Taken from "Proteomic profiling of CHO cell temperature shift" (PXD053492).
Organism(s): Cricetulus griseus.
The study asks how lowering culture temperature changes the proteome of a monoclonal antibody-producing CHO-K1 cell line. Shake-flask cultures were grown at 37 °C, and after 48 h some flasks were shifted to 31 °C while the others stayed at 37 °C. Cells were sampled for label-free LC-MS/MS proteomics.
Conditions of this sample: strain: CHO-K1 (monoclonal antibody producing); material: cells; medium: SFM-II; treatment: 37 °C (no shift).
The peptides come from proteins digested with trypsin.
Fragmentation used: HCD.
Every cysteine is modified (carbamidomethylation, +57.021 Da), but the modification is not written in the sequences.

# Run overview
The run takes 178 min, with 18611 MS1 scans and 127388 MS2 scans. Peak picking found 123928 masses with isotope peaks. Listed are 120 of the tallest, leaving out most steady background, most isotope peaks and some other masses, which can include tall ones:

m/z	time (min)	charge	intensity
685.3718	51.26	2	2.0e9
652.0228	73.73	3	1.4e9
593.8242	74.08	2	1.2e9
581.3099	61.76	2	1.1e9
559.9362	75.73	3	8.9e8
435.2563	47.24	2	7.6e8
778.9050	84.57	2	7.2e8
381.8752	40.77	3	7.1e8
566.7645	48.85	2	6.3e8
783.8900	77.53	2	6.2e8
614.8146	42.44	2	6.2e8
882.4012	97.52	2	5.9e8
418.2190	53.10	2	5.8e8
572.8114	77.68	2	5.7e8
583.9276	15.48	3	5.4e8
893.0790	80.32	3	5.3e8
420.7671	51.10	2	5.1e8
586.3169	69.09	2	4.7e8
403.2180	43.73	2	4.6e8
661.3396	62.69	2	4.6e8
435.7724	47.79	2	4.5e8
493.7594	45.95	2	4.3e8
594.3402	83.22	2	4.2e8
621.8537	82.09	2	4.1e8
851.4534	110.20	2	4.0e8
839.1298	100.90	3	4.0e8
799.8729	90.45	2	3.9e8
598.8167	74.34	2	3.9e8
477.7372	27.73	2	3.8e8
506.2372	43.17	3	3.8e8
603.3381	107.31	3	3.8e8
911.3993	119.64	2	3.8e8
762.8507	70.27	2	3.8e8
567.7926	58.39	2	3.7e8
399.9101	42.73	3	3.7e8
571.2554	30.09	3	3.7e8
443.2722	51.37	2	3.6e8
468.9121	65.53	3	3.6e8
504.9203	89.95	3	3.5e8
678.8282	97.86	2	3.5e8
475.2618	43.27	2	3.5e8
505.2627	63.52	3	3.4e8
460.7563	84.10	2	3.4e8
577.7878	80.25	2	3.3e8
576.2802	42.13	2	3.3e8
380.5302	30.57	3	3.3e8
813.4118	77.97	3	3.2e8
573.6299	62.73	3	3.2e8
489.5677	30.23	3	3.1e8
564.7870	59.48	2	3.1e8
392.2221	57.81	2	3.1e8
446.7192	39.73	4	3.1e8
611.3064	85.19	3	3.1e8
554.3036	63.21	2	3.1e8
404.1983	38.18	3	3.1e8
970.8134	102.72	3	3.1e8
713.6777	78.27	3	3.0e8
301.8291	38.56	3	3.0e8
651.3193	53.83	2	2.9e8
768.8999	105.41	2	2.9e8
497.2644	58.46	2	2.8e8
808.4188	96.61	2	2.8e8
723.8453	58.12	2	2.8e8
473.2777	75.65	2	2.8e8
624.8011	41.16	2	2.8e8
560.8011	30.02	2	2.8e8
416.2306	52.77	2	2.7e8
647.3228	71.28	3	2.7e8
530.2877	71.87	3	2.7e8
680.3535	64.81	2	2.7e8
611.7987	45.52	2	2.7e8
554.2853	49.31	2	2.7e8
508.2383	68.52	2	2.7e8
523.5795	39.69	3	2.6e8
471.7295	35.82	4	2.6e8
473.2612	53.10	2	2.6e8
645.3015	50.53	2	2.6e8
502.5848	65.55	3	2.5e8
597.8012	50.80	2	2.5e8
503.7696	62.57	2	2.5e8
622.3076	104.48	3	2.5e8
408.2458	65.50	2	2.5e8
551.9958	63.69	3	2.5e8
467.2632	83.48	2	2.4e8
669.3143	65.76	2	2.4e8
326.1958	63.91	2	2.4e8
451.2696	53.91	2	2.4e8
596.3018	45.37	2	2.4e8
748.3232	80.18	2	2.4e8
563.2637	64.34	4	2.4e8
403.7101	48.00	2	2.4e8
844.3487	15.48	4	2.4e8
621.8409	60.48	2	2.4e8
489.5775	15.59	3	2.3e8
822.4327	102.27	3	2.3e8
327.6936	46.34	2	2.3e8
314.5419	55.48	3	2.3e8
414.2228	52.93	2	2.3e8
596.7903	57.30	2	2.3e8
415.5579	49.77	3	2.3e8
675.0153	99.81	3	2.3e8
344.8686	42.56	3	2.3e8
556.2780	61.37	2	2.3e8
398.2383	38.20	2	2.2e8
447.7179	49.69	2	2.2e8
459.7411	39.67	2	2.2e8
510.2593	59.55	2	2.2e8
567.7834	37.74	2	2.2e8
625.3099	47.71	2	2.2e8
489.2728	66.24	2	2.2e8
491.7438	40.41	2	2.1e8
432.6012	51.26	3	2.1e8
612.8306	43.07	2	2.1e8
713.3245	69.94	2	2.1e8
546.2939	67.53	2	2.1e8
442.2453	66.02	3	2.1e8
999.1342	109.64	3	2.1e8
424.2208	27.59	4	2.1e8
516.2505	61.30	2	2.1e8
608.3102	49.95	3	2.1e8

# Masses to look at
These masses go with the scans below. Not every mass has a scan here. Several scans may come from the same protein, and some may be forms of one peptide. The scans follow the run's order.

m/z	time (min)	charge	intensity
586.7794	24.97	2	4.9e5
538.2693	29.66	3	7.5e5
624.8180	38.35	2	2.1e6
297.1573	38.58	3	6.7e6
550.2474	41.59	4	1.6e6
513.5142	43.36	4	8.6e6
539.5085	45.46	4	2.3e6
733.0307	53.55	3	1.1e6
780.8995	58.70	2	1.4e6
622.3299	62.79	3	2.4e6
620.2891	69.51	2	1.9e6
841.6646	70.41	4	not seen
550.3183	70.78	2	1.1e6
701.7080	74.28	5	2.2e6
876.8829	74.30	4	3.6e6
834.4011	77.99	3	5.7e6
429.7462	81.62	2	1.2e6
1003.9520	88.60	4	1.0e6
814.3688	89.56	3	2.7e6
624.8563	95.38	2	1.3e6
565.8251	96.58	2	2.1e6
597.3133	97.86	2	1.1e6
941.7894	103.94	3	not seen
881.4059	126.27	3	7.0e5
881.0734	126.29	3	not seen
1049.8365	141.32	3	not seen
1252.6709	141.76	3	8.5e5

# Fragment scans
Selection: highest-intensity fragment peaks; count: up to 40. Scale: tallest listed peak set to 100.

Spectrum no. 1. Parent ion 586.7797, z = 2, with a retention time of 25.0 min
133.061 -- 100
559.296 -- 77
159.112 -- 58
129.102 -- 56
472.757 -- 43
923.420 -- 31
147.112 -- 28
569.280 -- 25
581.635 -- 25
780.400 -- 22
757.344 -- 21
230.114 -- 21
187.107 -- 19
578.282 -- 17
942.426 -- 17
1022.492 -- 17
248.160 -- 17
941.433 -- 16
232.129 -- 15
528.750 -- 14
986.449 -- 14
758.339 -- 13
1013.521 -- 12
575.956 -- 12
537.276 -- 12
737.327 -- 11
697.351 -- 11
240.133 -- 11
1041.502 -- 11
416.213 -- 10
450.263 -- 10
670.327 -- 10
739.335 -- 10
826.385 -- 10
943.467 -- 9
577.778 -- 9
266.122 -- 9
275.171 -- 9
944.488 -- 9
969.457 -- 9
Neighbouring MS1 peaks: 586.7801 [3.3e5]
Putative peptide: SVTSTHGSPSVN
Confidence in the match: probable, 90%
Fragment assignments:
133.061 y1
159.112 a2
187.107 b2
232.129 y2
416.213 y4
577.778 precursor-H2O++
739.335 b8-H2O
757.344 b8
923.420 b10-H2O
941.433 b10
986.449 y10
1022.492 b11-H2O

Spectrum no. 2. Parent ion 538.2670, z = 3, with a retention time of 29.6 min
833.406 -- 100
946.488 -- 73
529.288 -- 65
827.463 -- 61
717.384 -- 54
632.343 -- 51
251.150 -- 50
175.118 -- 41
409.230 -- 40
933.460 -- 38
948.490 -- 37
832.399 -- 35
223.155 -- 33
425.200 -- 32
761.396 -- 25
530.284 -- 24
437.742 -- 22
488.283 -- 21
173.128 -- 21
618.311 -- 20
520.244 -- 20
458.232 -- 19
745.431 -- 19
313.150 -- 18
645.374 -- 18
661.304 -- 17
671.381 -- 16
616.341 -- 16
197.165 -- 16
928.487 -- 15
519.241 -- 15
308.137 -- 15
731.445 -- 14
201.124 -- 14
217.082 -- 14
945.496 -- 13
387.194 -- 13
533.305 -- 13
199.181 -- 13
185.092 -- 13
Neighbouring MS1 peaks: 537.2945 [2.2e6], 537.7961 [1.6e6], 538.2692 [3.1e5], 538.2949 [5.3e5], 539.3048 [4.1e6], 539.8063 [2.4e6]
Putative peptide: GTDSKVDATTEVPHR
Confidence in the match: uncertain, 60%
Fragment assignments:
175.118 y1
409.230 y3
618.311 y11-NH3++

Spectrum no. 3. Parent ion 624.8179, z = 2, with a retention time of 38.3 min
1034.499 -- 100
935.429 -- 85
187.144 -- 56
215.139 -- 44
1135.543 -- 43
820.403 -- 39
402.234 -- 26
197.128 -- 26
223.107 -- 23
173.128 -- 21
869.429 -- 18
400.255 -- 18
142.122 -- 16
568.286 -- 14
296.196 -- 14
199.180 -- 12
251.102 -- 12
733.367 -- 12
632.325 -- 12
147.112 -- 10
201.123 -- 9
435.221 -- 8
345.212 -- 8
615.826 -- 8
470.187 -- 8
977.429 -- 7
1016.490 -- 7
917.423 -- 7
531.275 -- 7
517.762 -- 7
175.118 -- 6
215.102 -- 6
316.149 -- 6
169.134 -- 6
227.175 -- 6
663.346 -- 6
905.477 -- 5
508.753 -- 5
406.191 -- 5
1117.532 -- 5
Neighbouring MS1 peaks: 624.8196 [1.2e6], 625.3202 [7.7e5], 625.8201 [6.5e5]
Putative peptide: ITVDSTTEGPTK
Confidence in the match: secure, 99%
Fragment assignments:
147.112 y1
173.128 internal-TV-CO
187.144 a2
197.128 b2-H2O
201.123 internal-TV
215.102 internal-VD
215.139 b2
296.196 b3-H2O
316.149 internal-TVD
345.212 y3
402.234 y4
508.753 y10-H2O++
531.275 y5
632.325 y6
733.367 y7
820.403 y8
917.423 y9-H2O
935.429 y9
1016.490 y10-H2O
1034.499 y10
1117.532 y11-H2O
1135.543 y11

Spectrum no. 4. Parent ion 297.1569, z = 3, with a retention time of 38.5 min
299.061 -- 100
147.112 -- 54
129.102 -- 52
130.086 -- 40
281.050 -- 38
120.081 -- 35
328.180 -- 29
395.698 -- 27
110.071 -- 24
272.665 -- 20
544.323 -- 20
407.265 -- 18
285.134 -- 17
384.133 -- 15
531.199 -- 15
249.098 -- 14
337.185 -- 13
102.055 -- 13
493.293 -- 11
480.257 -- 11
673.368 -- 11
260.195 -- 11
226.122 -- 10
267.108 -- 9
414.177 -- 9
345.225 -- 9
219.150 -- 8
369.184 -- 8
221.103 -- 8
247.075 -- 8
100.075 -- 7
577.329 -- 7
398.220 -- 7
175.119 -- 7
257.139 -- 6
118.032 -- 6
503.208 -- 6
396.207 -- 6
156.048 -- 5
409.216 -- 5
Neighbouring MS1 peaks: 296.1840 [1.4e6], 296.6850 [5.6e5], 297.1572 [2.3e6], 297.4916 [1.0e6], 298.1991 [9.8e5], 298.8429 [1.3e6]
Putative peptide: no peptide assigned

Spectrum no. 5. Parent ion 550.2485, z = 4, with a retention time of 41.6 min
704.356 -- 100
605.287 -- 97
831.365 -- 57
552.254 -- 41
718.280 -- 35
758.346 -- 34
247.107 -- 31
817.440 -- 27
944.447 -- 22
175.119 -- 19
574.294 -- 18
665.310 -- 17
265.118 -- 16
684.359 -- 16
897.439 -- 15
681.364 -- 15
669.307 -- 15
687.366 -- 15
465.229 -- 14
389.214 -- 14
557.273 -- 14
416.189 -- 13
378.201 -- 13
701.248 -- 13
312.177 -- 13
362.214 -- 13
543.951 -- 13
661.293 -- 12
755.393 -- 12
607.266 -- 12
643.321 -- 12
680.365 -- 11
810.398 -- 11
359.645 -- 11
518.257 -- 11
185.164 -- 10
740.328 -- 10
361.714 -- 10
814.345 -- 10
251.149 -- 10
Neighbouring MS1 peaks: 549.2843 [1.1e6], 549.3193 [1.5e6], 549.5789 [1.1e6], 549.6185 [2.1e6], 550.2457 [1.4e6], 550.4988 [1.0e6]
Putative peptide: KPFSTPGFHNSEEGMSSSGSK
Confidence in the match: probable, 90%
Fragment assignments:
378.201 y4
465.229 y5
552.254 y6
557.273 b10++
665.310 b12++
740.328 y8
758.346 b14++

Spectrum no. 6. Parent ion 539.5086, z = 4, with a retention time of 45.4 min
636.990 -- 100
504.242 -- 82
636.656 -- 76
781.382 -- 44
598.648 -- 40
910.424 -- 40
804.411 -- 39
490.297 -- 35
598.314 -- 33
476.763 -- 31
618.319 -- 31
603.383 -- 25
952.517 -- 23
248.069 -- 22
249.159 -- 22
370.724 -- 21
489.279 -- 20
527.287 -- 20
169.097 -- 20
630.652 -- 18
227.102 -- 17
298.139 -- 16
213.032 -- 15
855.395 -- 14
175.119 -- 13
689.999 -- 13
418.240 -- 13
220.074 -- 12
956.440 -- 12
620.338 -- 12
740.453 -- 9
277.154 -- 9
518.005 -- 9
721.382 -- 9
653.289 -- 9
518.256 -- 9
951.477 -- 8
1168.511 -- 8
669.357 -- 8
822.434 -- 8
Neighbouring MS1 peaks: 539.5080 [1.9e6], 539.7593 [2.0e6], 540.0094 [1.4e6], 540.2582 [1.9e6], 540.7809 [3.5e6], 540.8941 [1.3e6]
Putative peptide: SCDSRPQAAETPDHLTITR
Confidence in the match: secure, 99%
Fragment assignments:
175.119 y1
220.074 a2
248.069 b2
370.724 y6++
476.763 y8++
490.297 y4
527.287 y9++
598.314 y16+++
598.648 y16+++ iso1
603.383 y5
618.319 y11-H2O++
636.656 y17+++
636.990 y17+++ iso1
689.999 y18+++
952.517 y8

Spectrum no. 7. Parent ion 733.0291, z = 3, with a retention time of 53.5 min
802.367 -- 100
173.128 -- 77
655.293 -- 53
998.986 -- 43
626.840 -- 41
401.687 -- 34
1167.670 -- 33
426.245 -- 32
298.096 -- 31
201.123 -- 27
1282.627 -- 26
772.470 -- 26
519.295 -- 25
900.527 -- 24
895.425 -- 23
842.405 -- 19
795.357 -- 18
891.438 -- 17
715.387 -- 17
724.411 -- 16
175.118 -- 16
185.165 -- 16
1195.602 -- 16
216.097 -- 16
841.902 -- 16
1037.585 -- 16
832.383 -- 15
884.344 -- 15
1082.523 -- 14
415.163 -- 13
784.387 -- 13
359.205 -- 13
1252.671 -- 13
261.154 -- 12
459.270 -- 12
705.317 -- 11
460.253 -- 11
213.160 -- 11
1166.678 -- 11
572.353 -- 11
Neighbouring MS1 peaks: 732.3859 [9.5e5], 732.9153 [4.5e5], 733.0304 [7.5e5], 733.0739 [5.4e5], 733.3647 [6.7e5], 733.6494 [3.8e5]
Putative peptide: SLSQVDRPVNGEIPNTGGDNK
Confidence in the match: probable, 90%
Fragment assignments:
173.128 a2
201.123 b2
216.097 internal-TGG
261.154 y2
401.687 y8++
705.317 y7
784.387 y15++
802.367 y8
841.902 y16++
842.405 y16++ iso1
891.438 y17++
998.986 y19++
1282.627 b12

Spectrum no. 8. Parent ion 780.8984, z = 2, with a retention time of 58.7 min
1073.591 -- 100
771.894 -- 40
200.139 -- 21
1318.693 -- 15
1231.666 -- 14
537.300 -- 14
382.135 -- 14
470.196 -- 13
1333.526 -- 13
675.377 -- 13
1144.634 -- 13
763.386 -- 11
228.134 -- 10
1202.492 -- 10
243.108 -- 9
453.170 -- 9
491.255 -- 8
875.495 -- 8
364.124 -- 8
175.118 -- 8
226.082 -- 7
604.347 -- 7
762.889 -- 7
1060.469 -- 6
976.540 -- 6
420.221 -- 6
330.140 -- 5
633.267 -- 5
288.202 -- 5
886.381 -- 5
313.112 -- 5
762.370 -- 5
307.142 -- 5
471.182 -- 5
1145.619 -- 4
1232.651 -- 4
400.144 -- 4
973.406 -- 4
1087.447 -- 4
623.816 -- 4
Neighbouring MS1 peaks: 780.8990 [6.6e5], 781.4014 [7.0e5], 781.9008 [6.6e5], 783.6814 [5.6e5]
Putative peptide: QNSSAPTSLALASASR
Confidence in the match: secure, 99%
Fragment assignments:
175.118 y1
226.082 b2-NH3
243.108 b2
313.112 b3-NH3
330.140 b3
400.144 b4-NH3
420.221 y4
470.196 b5-H2O
471.182 b5-NH3
491.255 y5
537.300 y11++
604.347 y6
675.377 y7
771.894 precursor-H2O++
875.495 y9
976.540 y10
1073.591 y11
1144.634 y12
1231.666 y13
1318.693 y14

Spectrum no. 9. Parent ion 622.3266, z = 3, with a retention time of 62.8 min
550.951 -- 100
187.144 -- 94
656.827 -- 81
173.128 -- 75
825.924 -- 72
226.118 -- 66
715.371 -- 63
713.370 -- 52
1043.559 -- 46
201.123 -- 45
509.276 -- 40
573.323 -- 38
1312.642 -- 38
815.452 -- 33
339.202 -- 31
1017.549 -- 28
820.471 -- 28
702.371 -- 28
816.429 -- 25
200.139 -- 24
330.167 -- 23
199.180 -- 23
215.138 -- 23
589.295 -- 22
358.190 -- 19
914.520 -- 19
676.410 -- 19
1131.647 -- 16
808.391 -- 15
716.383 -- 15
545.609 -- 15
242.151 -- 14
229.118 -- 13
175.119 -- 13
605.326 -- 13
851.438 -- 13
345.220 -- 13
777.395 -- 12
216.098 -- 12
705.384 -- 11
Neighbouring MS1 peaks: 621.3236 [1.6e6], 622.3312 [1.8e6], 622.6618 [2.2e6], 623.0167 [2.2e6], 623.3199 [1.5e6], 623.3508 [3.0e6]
Putative peptide: TLPQLPNEEKPLENSR
Confidence in the match: probable, 90%
Fragment assignments:
175.119 y1
187.144 a2
215.138 b2
339.202 internal-LPQ
358.190 y6++
550.951 y14+++
656.827 y11++
713.370 y12++
715.371 y6
777.395 y13++
825.924 y14++
1312.642 y11
Probable co-eluting peptide: TVEVLEPEVTK, 2+, precursor 622.34. Ions: b2 201.123, b3 330.167, y5 573.323, y7 815.452, y8 914.520, y9 1043.559

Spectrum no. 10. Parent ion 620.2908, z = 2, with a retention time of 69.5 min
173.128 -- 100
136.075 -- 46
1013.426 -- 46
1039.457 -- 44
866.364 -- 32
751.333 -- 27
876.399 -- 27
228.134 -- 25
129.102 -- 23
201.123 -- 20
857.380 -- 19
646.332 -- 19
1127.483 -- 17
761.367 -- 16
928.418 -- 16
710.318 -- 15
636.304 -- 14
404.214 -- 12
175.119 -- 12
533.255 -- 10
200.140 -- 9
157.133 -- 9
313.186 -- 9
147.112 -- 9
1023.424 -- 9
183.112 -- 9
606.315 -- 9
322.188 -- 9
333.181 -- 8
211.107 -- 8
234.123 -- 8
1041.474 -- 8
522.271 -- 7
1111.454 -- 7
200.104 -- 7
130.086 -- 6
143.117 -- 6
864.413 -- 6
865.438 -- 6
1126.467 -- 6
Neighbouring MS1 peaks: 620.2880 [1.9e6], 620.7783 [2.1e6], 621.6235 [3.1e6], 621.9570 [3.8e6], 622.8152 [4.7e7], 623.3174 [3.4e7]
Putative peptide: SLYDDIEAGEK
Confidence in the match: secure, 99%
Fragment assignments:
129.102 y1-H2O
130.086 y1-NH3
136.075 imm(Y)
147.112 y1
173.128 a2
183.112 b2-H2O
201.123 b2
333.181 y3
404.214 y4
533.255 y5
761.367 y7
876.399 y8
1039.457 y9

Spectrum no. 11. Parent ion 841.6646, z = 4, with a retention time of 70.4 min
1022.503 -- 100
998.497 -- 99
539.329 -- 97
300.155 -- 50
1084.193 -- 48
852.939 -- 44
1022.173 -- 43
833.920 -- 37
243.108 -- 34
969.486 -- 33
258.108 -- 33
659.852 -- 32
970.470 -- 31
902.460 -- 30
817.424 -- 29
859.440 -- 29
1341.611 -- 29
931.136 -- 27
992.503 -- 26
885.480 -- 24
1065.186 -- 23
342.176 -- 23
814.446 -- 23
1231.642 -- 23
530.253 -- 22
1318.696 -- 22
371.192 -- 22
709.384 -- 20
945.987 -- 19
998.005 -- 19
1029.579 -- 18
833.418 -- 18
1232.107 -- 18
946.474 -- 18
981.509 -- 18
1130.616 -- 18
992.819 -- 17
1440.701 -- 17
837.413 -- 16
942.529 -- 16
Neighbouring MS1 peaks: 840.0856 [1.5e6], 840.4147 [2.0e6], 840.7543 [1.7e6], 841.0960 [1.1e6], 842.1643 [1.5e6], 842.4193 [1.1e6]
Putative peptide: LGEASDSELADADKASVASEVSTTSSTSKPPIGR
Confidence in the match: secure, 99%
Fragment assignments:
258.108 internal-GEA
300.155 b3
371.192 b4
539.329 y5
659.852 y13++
709.384 y14++
817.424 y16++
837.413 precursor-NH3++++
852.939 y17++
902.460 y18++
931.136 y28+++
942.529 y9
945.987 y19++
969.486 y29+++
981.509 y20++
998.497 y30+++
1022.173 y31+++
1022.503 y31+++ iso1
1029.579 y10
1065.186 y32+++
1084.193 y33+++
1130.616 y11
1231.642 y12
1318.696 y13

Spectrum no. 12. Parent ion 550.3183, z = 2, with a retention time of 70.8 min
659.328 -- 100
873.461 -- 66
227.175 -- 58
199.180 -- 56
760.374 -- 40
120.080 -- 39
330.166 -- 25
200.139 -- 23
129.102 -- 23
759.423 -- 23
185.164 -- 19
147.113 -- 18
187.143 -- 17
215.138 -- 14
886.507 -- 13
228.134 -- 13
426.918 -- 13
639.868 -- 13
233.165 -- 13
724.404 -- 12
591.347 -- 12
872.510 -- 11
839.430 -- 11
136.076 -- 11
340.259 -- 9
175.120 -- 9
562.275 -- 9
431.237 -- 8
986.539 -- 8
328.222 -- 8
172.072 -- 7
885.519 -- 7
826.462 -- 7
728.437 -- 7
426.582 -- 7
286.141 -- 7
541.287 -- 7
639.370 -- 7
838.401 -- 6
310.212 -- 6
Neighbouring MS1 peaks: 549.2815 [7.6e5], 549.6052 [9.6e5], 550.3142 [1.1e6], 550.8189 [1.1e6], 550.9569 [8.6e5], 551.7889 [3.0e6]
Putative peptide: ILLTPMAAGGR
Confidence in the match: secure, 99%
Fragment assignments:
175.120 y1
187.143 internal-LT-CO
199.180 a2
215.138 internal-LT
227.175 b2
310.212 internal-LLT-H2O
328.222 internal-LLT
330.166 y7++
340.259 b3
431.237 y5
562.275 y6
659.328 y7
760.374 y8
873.461 y9
986.539 y10

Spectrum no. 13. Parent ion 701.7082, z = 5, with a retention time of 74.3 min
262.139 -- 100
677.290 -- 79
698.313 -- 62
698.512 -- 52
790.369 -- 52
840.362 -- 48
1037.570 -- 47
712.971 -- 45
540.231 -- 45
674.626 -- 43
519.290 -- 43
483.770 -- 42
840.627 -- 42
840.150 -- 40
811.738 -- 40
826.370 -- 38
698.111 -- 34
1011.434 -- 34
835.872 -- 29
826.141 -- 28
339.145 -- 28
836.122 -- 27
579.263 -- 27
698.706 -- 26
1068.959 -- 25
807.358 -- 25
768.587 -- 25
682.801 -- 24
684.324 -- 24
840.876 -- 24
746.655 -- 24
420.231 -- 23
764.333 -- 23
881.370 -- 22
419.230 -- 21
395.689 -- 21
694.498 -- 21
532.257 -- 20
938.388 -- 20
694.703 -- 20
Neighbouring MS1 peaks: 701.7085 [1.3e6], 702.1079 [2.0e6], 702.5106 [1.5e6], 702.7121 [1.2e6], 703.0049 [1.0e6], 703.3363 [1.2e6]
Putative peptide: FGTEELFKDEATDGGGDNKEGEDSSVIHYDDK
Confidence in the match: probable, 90%
Fragment assignments:
262.139 y2
339.145 y5++
395.689 y6++
532.257 y9++
540.231 y4
579.263 y15+++
674.626 y19+++
677.290 y5
682.801 y12++
698.111 precursor-H2O^5
698.313 precursor-NH3^5
698.512 precursor-NH3^5 iso1
698.706 precursor-NH3^5 iso2
712.971 y20+++
746.655 y21+++
790.369 y6
1011.434 y19++
1068.959 y20++

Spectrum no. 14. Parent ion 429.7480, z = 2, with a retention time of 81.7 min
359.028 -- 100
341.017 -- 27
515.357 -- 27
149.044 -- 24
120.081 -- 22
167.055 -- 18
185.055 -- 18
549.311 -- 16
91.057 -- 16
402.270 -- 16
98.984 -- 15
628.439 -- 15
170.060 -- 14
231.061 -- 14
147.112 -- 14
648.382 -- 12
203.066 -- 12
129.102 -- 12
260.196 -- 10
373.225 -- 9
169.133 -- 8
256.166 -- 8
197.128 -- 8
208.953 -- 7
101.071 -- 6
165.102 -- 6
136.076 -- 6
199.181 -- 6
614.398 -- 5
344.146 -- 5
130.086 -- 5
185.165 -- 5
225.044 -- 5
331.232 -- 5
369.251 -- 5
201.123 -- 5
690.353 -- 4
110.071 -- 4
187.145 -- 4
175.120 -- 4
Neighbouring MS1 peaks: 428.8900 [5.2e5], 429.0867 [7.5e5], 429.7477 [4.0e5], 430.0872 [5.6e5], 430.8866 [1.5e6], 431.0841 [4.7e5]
Putative peptide: DDLLAAIK
Confidence in the match: secure, 99%
Fragment assignments:
129.102 y1-H2O
130.086 y1-NH3
147.112 y1
203.066 a2
231.061 b2
256.166 internal-LAA
260.196 y2
331.232 y3
344.146 b3
369.251 internal-LLAA
402.270 y4
515.357 y5
628.439 y6

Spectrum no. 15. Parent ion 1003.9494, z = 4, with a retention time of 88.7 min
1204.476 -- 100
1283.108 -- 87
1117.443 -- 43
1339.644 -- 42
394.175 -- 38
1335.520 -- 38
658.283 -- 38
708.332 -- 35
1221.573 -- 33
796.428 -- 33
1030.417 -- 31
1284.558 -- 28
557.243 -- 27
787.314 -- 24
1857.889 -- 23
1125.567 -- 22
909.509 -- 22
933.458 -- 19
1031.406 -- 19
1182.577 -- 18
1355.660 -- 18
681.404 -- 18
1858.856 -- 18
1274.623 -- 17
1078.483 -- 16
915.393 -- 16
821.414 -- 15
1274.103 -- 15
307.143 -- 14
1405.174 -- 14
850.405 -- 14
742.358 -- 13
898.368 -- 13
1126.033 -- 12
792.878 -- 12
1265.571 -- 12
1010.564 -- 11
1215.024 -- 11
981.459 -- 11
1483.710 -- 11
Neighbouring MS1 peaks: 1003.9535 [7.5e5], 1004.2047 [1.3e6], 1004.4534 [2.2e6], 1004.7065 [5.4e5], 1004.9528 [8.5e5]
Putative peptide: IRQPSVDLTDDDQTSSVPHSAISDIMSSDQETYSCK
Confidence in the match: secure, 99%
Fragment assignments:
307.143 y2
394.175 y3
557.243 y4
658.283 y5
681.404 b6
742.358 b13++
787.314 y6
792.878 b14++
796.428 b7
898.368 y7-NH3
909.509 b8
915.393 y7
1010.564 b9
1030.417 y8
1078.483 y19++
1117.443 y9
1204.476 y10
1215.024 y22++
1265.571 y23++
1274.103 b24-H2O++
1283.108 b24++
1335.520 y11
1339.644 b25++
1355.660 b12
1405.174 b26++
1483.710 b13
1857.889 b17

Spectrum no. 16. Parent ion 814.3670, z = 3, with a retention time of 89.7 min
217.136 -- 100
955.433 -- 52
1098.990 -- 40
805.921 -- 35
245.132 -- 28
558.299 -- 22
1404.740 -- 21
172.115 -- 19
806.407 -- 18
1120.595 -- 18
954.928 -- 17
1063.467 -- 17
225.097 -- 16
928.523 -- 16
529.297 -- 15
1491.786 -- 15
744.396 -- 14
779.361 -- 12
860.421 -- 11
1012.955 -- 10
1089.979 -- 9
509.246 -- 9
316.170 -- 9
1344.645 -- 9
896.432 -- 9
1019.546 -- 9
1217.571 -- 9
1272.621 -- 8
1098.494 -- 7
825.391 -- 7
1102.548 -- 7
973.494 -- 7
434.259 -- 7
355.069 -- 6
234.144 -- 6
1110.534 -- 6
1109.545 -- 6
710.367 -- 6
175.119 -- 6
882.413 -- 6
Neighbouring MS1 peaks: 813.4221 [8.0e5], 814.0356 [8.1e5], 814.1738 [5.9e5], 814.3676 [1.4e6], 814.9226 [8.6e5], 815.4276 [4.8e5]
Putative peptide: MIATDPDDTHAYN(+0.98)VADFESLSK
Confidence in the match: favoured, 80%
Fragment assignments:
217.136 a2
234.144 y2
245.132 b2
316.170 b3
434.259 y4
710.367 y6
825.391 y7
896.432 y8
955.433 y17++
1012.955 y18++
1063.467 y19++
1089.979 y20-H2O++
1098.990 y20++
1110.534 y10
1344.645 y12

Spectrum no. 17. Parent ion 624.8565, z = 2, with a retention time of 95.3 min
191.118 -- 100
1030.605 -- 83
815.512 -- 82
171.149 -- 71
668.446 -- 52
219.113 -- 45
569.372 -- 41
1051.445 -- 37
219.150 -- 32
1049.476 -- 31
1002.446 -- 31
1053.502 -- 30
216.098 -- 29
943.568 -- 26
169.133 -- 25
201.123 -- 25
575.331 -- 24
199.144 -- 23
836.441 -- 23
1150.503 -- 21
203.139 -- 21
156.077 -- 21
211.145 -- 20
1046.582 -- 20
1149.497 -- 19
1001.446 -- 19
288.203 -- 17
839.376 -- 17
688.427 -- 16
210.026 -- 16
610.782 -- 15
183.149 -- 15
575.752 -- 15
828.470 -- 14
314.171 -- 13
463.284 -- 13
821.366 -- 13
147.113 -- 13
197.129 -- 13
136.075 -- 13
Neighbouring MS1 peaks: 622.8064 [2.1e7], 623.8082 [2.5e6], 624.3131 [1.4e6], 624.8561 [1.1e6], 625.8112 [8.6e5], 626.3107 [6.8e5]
Putative peptide: AFSQFVRPLIA
Confidence in the match: secure, 99%
Fragment assignments:
183.149 internal-PL-CO
191.118 a2
203.139 y2
211.145 internal-PL
216.098 internal-SQ
219.113 b2
569.372 y5
668.446 y6
815.512 y7
836.441 b7
943.568 y8
1030.605 y9
1046.582 b9

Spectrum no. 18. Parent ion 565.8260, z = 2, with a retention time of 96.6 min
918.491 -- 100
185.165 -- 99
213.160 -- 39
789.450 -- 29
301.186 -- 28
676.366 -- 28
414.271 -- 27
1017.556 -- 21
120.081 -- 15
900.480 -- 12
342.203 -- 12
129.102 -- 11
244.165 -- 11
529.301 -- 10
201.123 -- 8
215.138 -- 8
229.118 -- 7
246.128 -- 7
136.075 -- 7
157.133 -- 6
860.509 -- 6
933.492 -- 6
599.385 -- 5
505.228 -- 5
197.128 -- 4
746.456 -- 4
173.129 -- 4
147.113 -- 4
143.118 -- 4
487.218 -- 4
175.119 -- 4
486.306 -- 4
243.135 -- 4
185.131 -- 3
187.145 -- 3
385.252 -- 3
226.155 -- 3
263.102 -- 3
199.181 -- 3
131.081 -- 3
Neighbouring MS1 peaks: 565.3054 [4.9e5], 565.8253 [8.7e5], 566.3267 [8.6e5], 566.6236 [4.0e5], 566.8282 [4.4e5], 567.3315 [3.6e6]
Putative peptide: IVEIFDIGPK
Confidence in the match: secure, 99%
Fragment assignments:
120.081 imm(F)
129.102 y1-H2O
147.113 y1
185.165 a2
201.123 internal-VE-CO
213.160 b2
215.138 internal-EI-CO
226.155 y2-H2O
229.118 internal-VE
243.135 internal-EI
244.165 y2
263.102 internal-FD
301.186 y3
342.203 b3
414.271 y4
505.228 internal-EIFD
529.301 y5
676.366 y6
789.450 y7
900.480 y8-H2O
918.491 y8
1017.556 y9

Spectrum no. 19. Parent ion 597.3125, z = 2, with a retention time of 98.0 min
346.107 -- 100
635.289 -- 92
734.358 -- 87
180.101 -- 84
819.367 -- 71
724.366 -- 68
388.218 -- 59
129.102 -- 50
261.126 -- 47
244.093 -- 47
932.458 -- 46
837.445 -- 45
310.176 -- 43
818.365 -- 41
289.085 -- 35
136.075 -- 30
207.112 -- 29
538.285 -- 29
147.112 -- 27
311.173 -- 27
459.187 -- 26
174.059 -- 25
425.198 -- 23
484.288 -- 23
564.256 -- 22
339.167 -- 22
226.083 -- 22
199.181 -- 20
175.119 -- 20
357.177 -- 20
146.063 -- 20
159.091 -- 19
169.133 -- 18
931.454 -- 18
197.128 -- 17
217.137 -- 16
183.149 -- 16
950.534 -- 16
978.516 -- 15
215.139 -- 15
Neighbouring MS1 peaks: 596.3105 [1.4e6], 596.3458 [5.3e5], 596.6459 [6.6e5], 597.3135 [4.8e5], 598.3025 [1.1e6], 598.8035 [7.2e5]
Putative peptide: unidentified

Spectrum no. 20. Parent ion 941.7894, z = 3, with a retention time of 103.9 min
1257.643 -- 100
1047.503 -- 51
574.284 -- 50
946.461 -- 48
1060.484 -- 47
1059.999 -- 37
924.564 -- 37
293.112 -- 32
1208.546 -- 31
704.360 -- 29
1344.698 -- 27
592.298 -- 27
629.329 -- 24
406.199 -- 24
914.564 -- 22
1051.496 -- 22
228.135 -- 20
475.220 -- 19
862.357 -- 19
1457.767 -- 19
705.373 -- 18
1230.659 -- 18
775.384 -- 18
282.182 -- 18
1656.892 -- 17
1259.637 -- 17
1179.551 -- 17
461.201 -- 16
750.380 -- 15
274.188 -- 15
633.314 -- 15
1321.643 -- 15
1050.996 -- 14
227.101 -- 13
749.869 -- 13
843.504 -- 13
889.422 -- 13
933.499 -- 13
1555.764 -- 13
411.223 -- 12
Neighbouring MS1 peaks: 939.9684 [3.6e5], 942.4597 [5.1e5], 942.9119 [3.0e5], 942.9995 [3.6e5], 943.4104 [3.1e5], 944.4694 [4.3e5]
Putative peptide: YEISVIPEYSSGPGSPLTGNAATEEVR
Confidence in the match: secure, 99%
Fragment assignments:
227.101 internal-PE
274.188 y2
293.112 b2
406.199 b3
475.220 b4-H2O
574.284 b5-H2O
592.298 b5
629.329 y12++
633.314 y5
704.360 y6
705.373 b6
749.869 y15++
775.384 y7
889.422 y8
946.461 y9
1047.503 y10
1050.996 y21-H2O++
1051.496 y21-NH3++
1059.999 y21++
1257.643 y12
1321.643 y26-H2O++
1344.698 y13
1555.764 y16

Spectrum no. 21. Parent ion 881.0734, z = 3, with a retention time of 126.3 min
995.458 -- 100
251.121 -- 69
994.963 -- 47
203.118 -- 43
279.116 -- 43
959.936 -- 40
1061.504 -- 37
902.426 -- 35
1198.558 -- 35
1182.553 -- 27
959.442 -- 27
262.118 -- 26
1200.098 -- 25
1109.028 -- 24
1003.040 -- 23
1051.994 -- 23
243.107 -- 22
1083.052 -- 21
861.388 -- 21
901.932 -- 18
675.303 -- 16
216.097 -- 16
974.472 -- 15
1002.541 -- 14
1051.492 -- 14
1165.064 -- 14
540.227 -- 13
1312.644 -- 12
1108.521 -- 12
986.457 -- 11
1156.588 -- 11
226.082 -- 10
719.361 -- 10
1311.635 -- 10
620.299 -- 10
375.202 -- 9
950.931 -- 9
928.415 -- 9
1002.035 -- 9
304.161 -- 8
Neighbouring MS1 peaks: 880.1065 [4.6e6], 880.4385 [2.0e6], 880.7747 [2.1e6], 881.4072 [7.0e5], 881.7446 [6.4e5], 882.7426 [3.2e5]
Putative peptide: FMFNIADGGFTELHSLWQNEER
Confidence in the match: secure, 99%
Fragment assignments:
243.107 internal-QN
251.121 a2
262.118 internal-FN
279.116 b2
304.161 y2
375.202 internal-FNI
540.227 b4
675.303 y5
861.388 y6
901.932 y15++
902.426 y15++ iso1
950.931 y16-NH3++
959.442 y16++
959.936 y16++ iso1
974.472 y7
986.457 y17-NH3++
994.963 y17++
995.458 y17++ iso1
1051.492 y18++
1051.994 y18++ iso1
1061.504 y8
1108.521 y19++
1109.028 y19++ iso1
1198.558 y9
1311.635 y10
1312.644 y10 iso1

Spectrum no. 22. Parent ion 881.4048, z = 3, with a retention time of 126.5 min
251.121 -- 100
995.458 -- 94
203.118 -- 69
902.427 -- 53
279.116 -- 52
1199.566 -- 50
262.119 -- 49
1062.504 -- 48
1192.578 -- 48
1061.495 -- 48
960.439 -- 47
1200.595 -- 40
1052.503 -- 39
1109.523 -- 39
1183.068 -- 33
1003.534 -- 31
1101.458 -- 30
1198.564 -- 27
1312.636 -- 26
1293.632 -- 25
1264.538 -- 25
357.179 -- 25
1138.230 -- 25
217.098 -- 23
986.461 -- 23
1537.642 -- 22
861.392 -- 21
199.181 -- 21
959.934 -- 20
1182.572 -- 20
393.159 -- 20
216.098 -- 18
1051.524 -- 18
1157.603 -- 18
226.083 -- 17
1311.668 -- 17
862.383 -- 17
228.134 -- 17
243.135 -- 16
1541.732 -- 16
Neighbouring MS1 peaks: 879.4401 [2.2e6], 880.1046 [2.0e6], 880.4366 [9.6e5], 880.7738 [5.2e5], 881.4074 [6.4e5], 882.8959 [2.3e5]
Putative peptide: FMFNIADGGFTELHSLWQN(+0.98)EER
Confidence in the match: uncertain, 50%
Other possibilities: FMFNIADGGFTELHSLWQ(+0.98)NEER [outside chance, 30%]
Fragment assignments for the first candidate:
251.121 a2
262.119 internal-GGF
279.116 b2
357.179 internal-IADG
862.383 y6
902.427 y15++
959.934 y16++
986.461 y17-H2O++
995.458 y17++
1062.504 y8
1182.572 y20++
1183.068 y20++ iso1
1199.566 y9
1312.636 y10

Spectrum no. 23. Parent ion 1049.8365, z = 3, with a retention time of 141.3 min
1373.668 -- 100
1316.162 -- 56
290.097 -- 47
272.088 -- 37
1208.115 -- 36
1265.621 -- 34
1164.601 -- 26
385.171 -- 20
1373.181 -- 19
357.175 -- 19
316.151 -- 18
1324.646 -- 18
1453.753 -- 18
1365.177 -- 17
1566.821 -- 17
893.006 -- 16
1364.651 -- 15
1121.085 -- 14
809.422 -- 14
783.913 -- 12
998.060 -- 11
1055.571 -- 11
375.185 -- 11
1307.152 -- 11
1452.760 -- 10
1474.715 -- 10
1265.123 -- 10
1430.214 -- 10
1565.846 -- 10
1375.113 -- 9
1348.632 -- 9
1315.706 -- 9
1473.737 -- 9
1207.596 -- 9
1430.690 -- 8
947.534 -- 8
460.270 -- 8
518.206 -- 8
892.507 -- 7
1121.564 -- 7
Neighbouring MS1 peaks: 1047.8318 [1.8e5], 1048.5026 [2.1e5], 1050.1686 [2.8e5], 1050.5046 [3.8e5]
Putative peptide: SDSLDTDSSMDTTLILKDTEAVMAFLEAK
Confidence in the match: probable, 90%
Fragment assignments:
272.088 b3-H2O
290.097 b3
316.151 internal-DSL
385.171 b4-H2O
460.270 y4
518.206 b5
809.422 y7
1207.596 y22++
1265.123 y23++
1307.152 y24-NH3++
1324.646 y12
1364.651 y25-NH3++
1373.181 y25++
1452.760 y13
1453.753 y13 iso1
1565.846 y14

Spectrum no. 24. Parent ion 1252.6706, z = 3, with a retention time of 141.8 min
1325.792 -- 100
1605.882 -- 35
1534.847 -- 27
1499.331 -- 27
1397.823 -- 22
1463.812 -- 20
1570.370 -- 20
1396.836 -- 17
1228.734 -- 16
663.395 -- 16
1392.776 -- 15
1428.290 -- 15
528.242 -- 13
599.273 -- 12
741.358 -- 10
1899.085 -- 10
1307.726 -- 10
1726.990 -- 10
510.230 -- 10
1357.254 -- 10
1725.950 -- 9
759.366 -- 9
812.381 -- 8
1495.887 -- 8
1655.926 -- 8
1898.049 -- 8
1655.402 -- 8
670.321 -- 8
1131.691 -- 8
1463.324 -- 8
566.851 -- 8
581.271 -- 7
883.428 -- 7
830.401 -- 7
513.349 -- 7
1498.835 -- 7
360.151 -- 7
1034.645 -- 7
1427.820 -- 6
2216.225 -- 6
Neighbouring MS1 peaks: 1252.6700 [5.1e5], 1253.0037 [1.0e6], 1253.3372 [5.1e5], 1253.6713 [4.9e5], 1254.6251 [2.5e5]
Putative peptide: unassigned

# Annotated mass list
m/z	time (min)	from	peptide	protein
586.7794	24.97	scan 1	SVTSTHGSPSVN	Centrosomal protein of 170 kDa (G3H6L8)
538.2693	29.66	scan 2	GTDSKVDATTEVPHR (uncertain)	Centrosomal protein of 170 kDa (G3H6L8), if the peptide is right
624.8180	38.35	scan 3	ITVDSTTEGPTK	Collagen alpha-1(XII) chain (A0A061I412)
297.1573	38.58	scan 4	unknown	-
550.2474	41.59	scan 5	KPFSTPGFHNSEEGMSSSGSK	Centrosomal protein of 170 kDa (G3H6L8)
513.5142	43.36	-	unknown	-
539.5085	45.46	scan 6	SCDSRPQAAETPDHLTITR	Centrosomal protein of 170 kDa (G3H6L8)
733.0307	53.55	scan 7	SLSQVDRPVNGEIPNTGGDNK	Centrosomal protein of 170 kDa (G3H6L8)
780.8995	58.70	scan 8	QNSSAPTSLALASASR	Centrosomal protein of 170 kDa (G3H6L8)
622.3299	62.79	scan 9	TLPQLPNEEKPLENSR	Centrosomal protein of 170 kDa (G3H6L8)
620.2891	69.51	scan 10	SLYDDIEAGEK	Collagen alpha-1(XII) chain (A0A061I412)
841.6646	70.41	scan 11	LGEASDSELADADKASVASEVSTTSSTSKPPIGR	Centrosomal protein of 170 kDa (G3H6L8)
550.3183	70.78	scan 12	ILLTPMAAGGR	Collagen alpha-1(XII) chain (A0A061I412)
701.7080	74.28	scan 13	FGTEELFKDEATDGGGDNKEGEDSSVIHYDDK	Chd4
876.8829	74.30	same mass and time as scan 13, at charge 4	FGTEELFKDEATDGGGDNKEGEDSSVIHYDDK	Chd4
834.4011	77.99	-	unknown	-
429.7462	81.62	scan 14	DDLLAAIK	Collagen alpha-1(XII) chain (A0A061I412)
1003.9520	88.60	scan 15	IRQPSVDLTDDDQTSSVPHSAISDIMSSDQETYSCK	Centrosomal protein of 170 kDa (G3H6L8)
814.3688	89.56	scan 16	MIATDPDDTHAYN(+0.98)VADFESLSK (uncertain)	Collagen alpha-1(XII) chain (A0A061I412), if the peptide is right
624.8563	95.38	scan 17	AFSQFVRPLIA	Chd4
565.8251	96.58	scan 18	IVEIFDIGPK	Collagen alpha-1(XII) chain (A0A061I412)
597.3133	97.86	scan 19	unknown	-
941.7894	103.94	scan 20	YEISVIPEYSSGPGSPLTGNAATEEVR	Collagen alpha-1(XII) chain (A0A061I412)
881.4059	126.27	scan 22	FMFNIADGGFTELHSLWQN(+0.98)EER (only a guess)	Chd4, if the peptide is right
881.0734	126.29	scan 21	FMFNIADGGFTELHSLWQNEER	Chd4
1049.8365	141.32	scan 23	SDSLDTDSSMDTTLILKDTEAVMAFLEAK	Centrosomal protein of 170 kDa (G3H6L8)
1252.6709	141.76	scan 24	unknown	-

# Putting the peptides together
- Scans 1, 5, 6, 7, 8, 9, 11, 15 and 23: 9 peptides of Centrosomal protein of 170 kDa (I79_005983, G3H6L8). These scans cover residues 620-640, 701-716, 754-774, 914-929, 934-962, 1068-1103, 1162-1195, 1270-1281 and 1438-1456 of its 1638 residues. Scan 2 may belong here too.
- Scans 3, 10, 12, 14, 18 and 20: 6 peptides of Collagen alpha-1(XII) chain (H671_4g11986, A0A061I412). These scans cover residues 57-68, 201-208, 366-376, 788-814, 941-951 and 1225-1234 of its 3201 residues. Scan 16 may belong here too.
- Scans 13, 17 and 21: 3 peptides of Chromodomain-helicase-DNA-binding protein 4 (Chd4, A0A9J7GE95). These scans cover residues 180-190, 1221-1252 and 1738-1759 of its 1954 residues. Scan 22 may belong here too.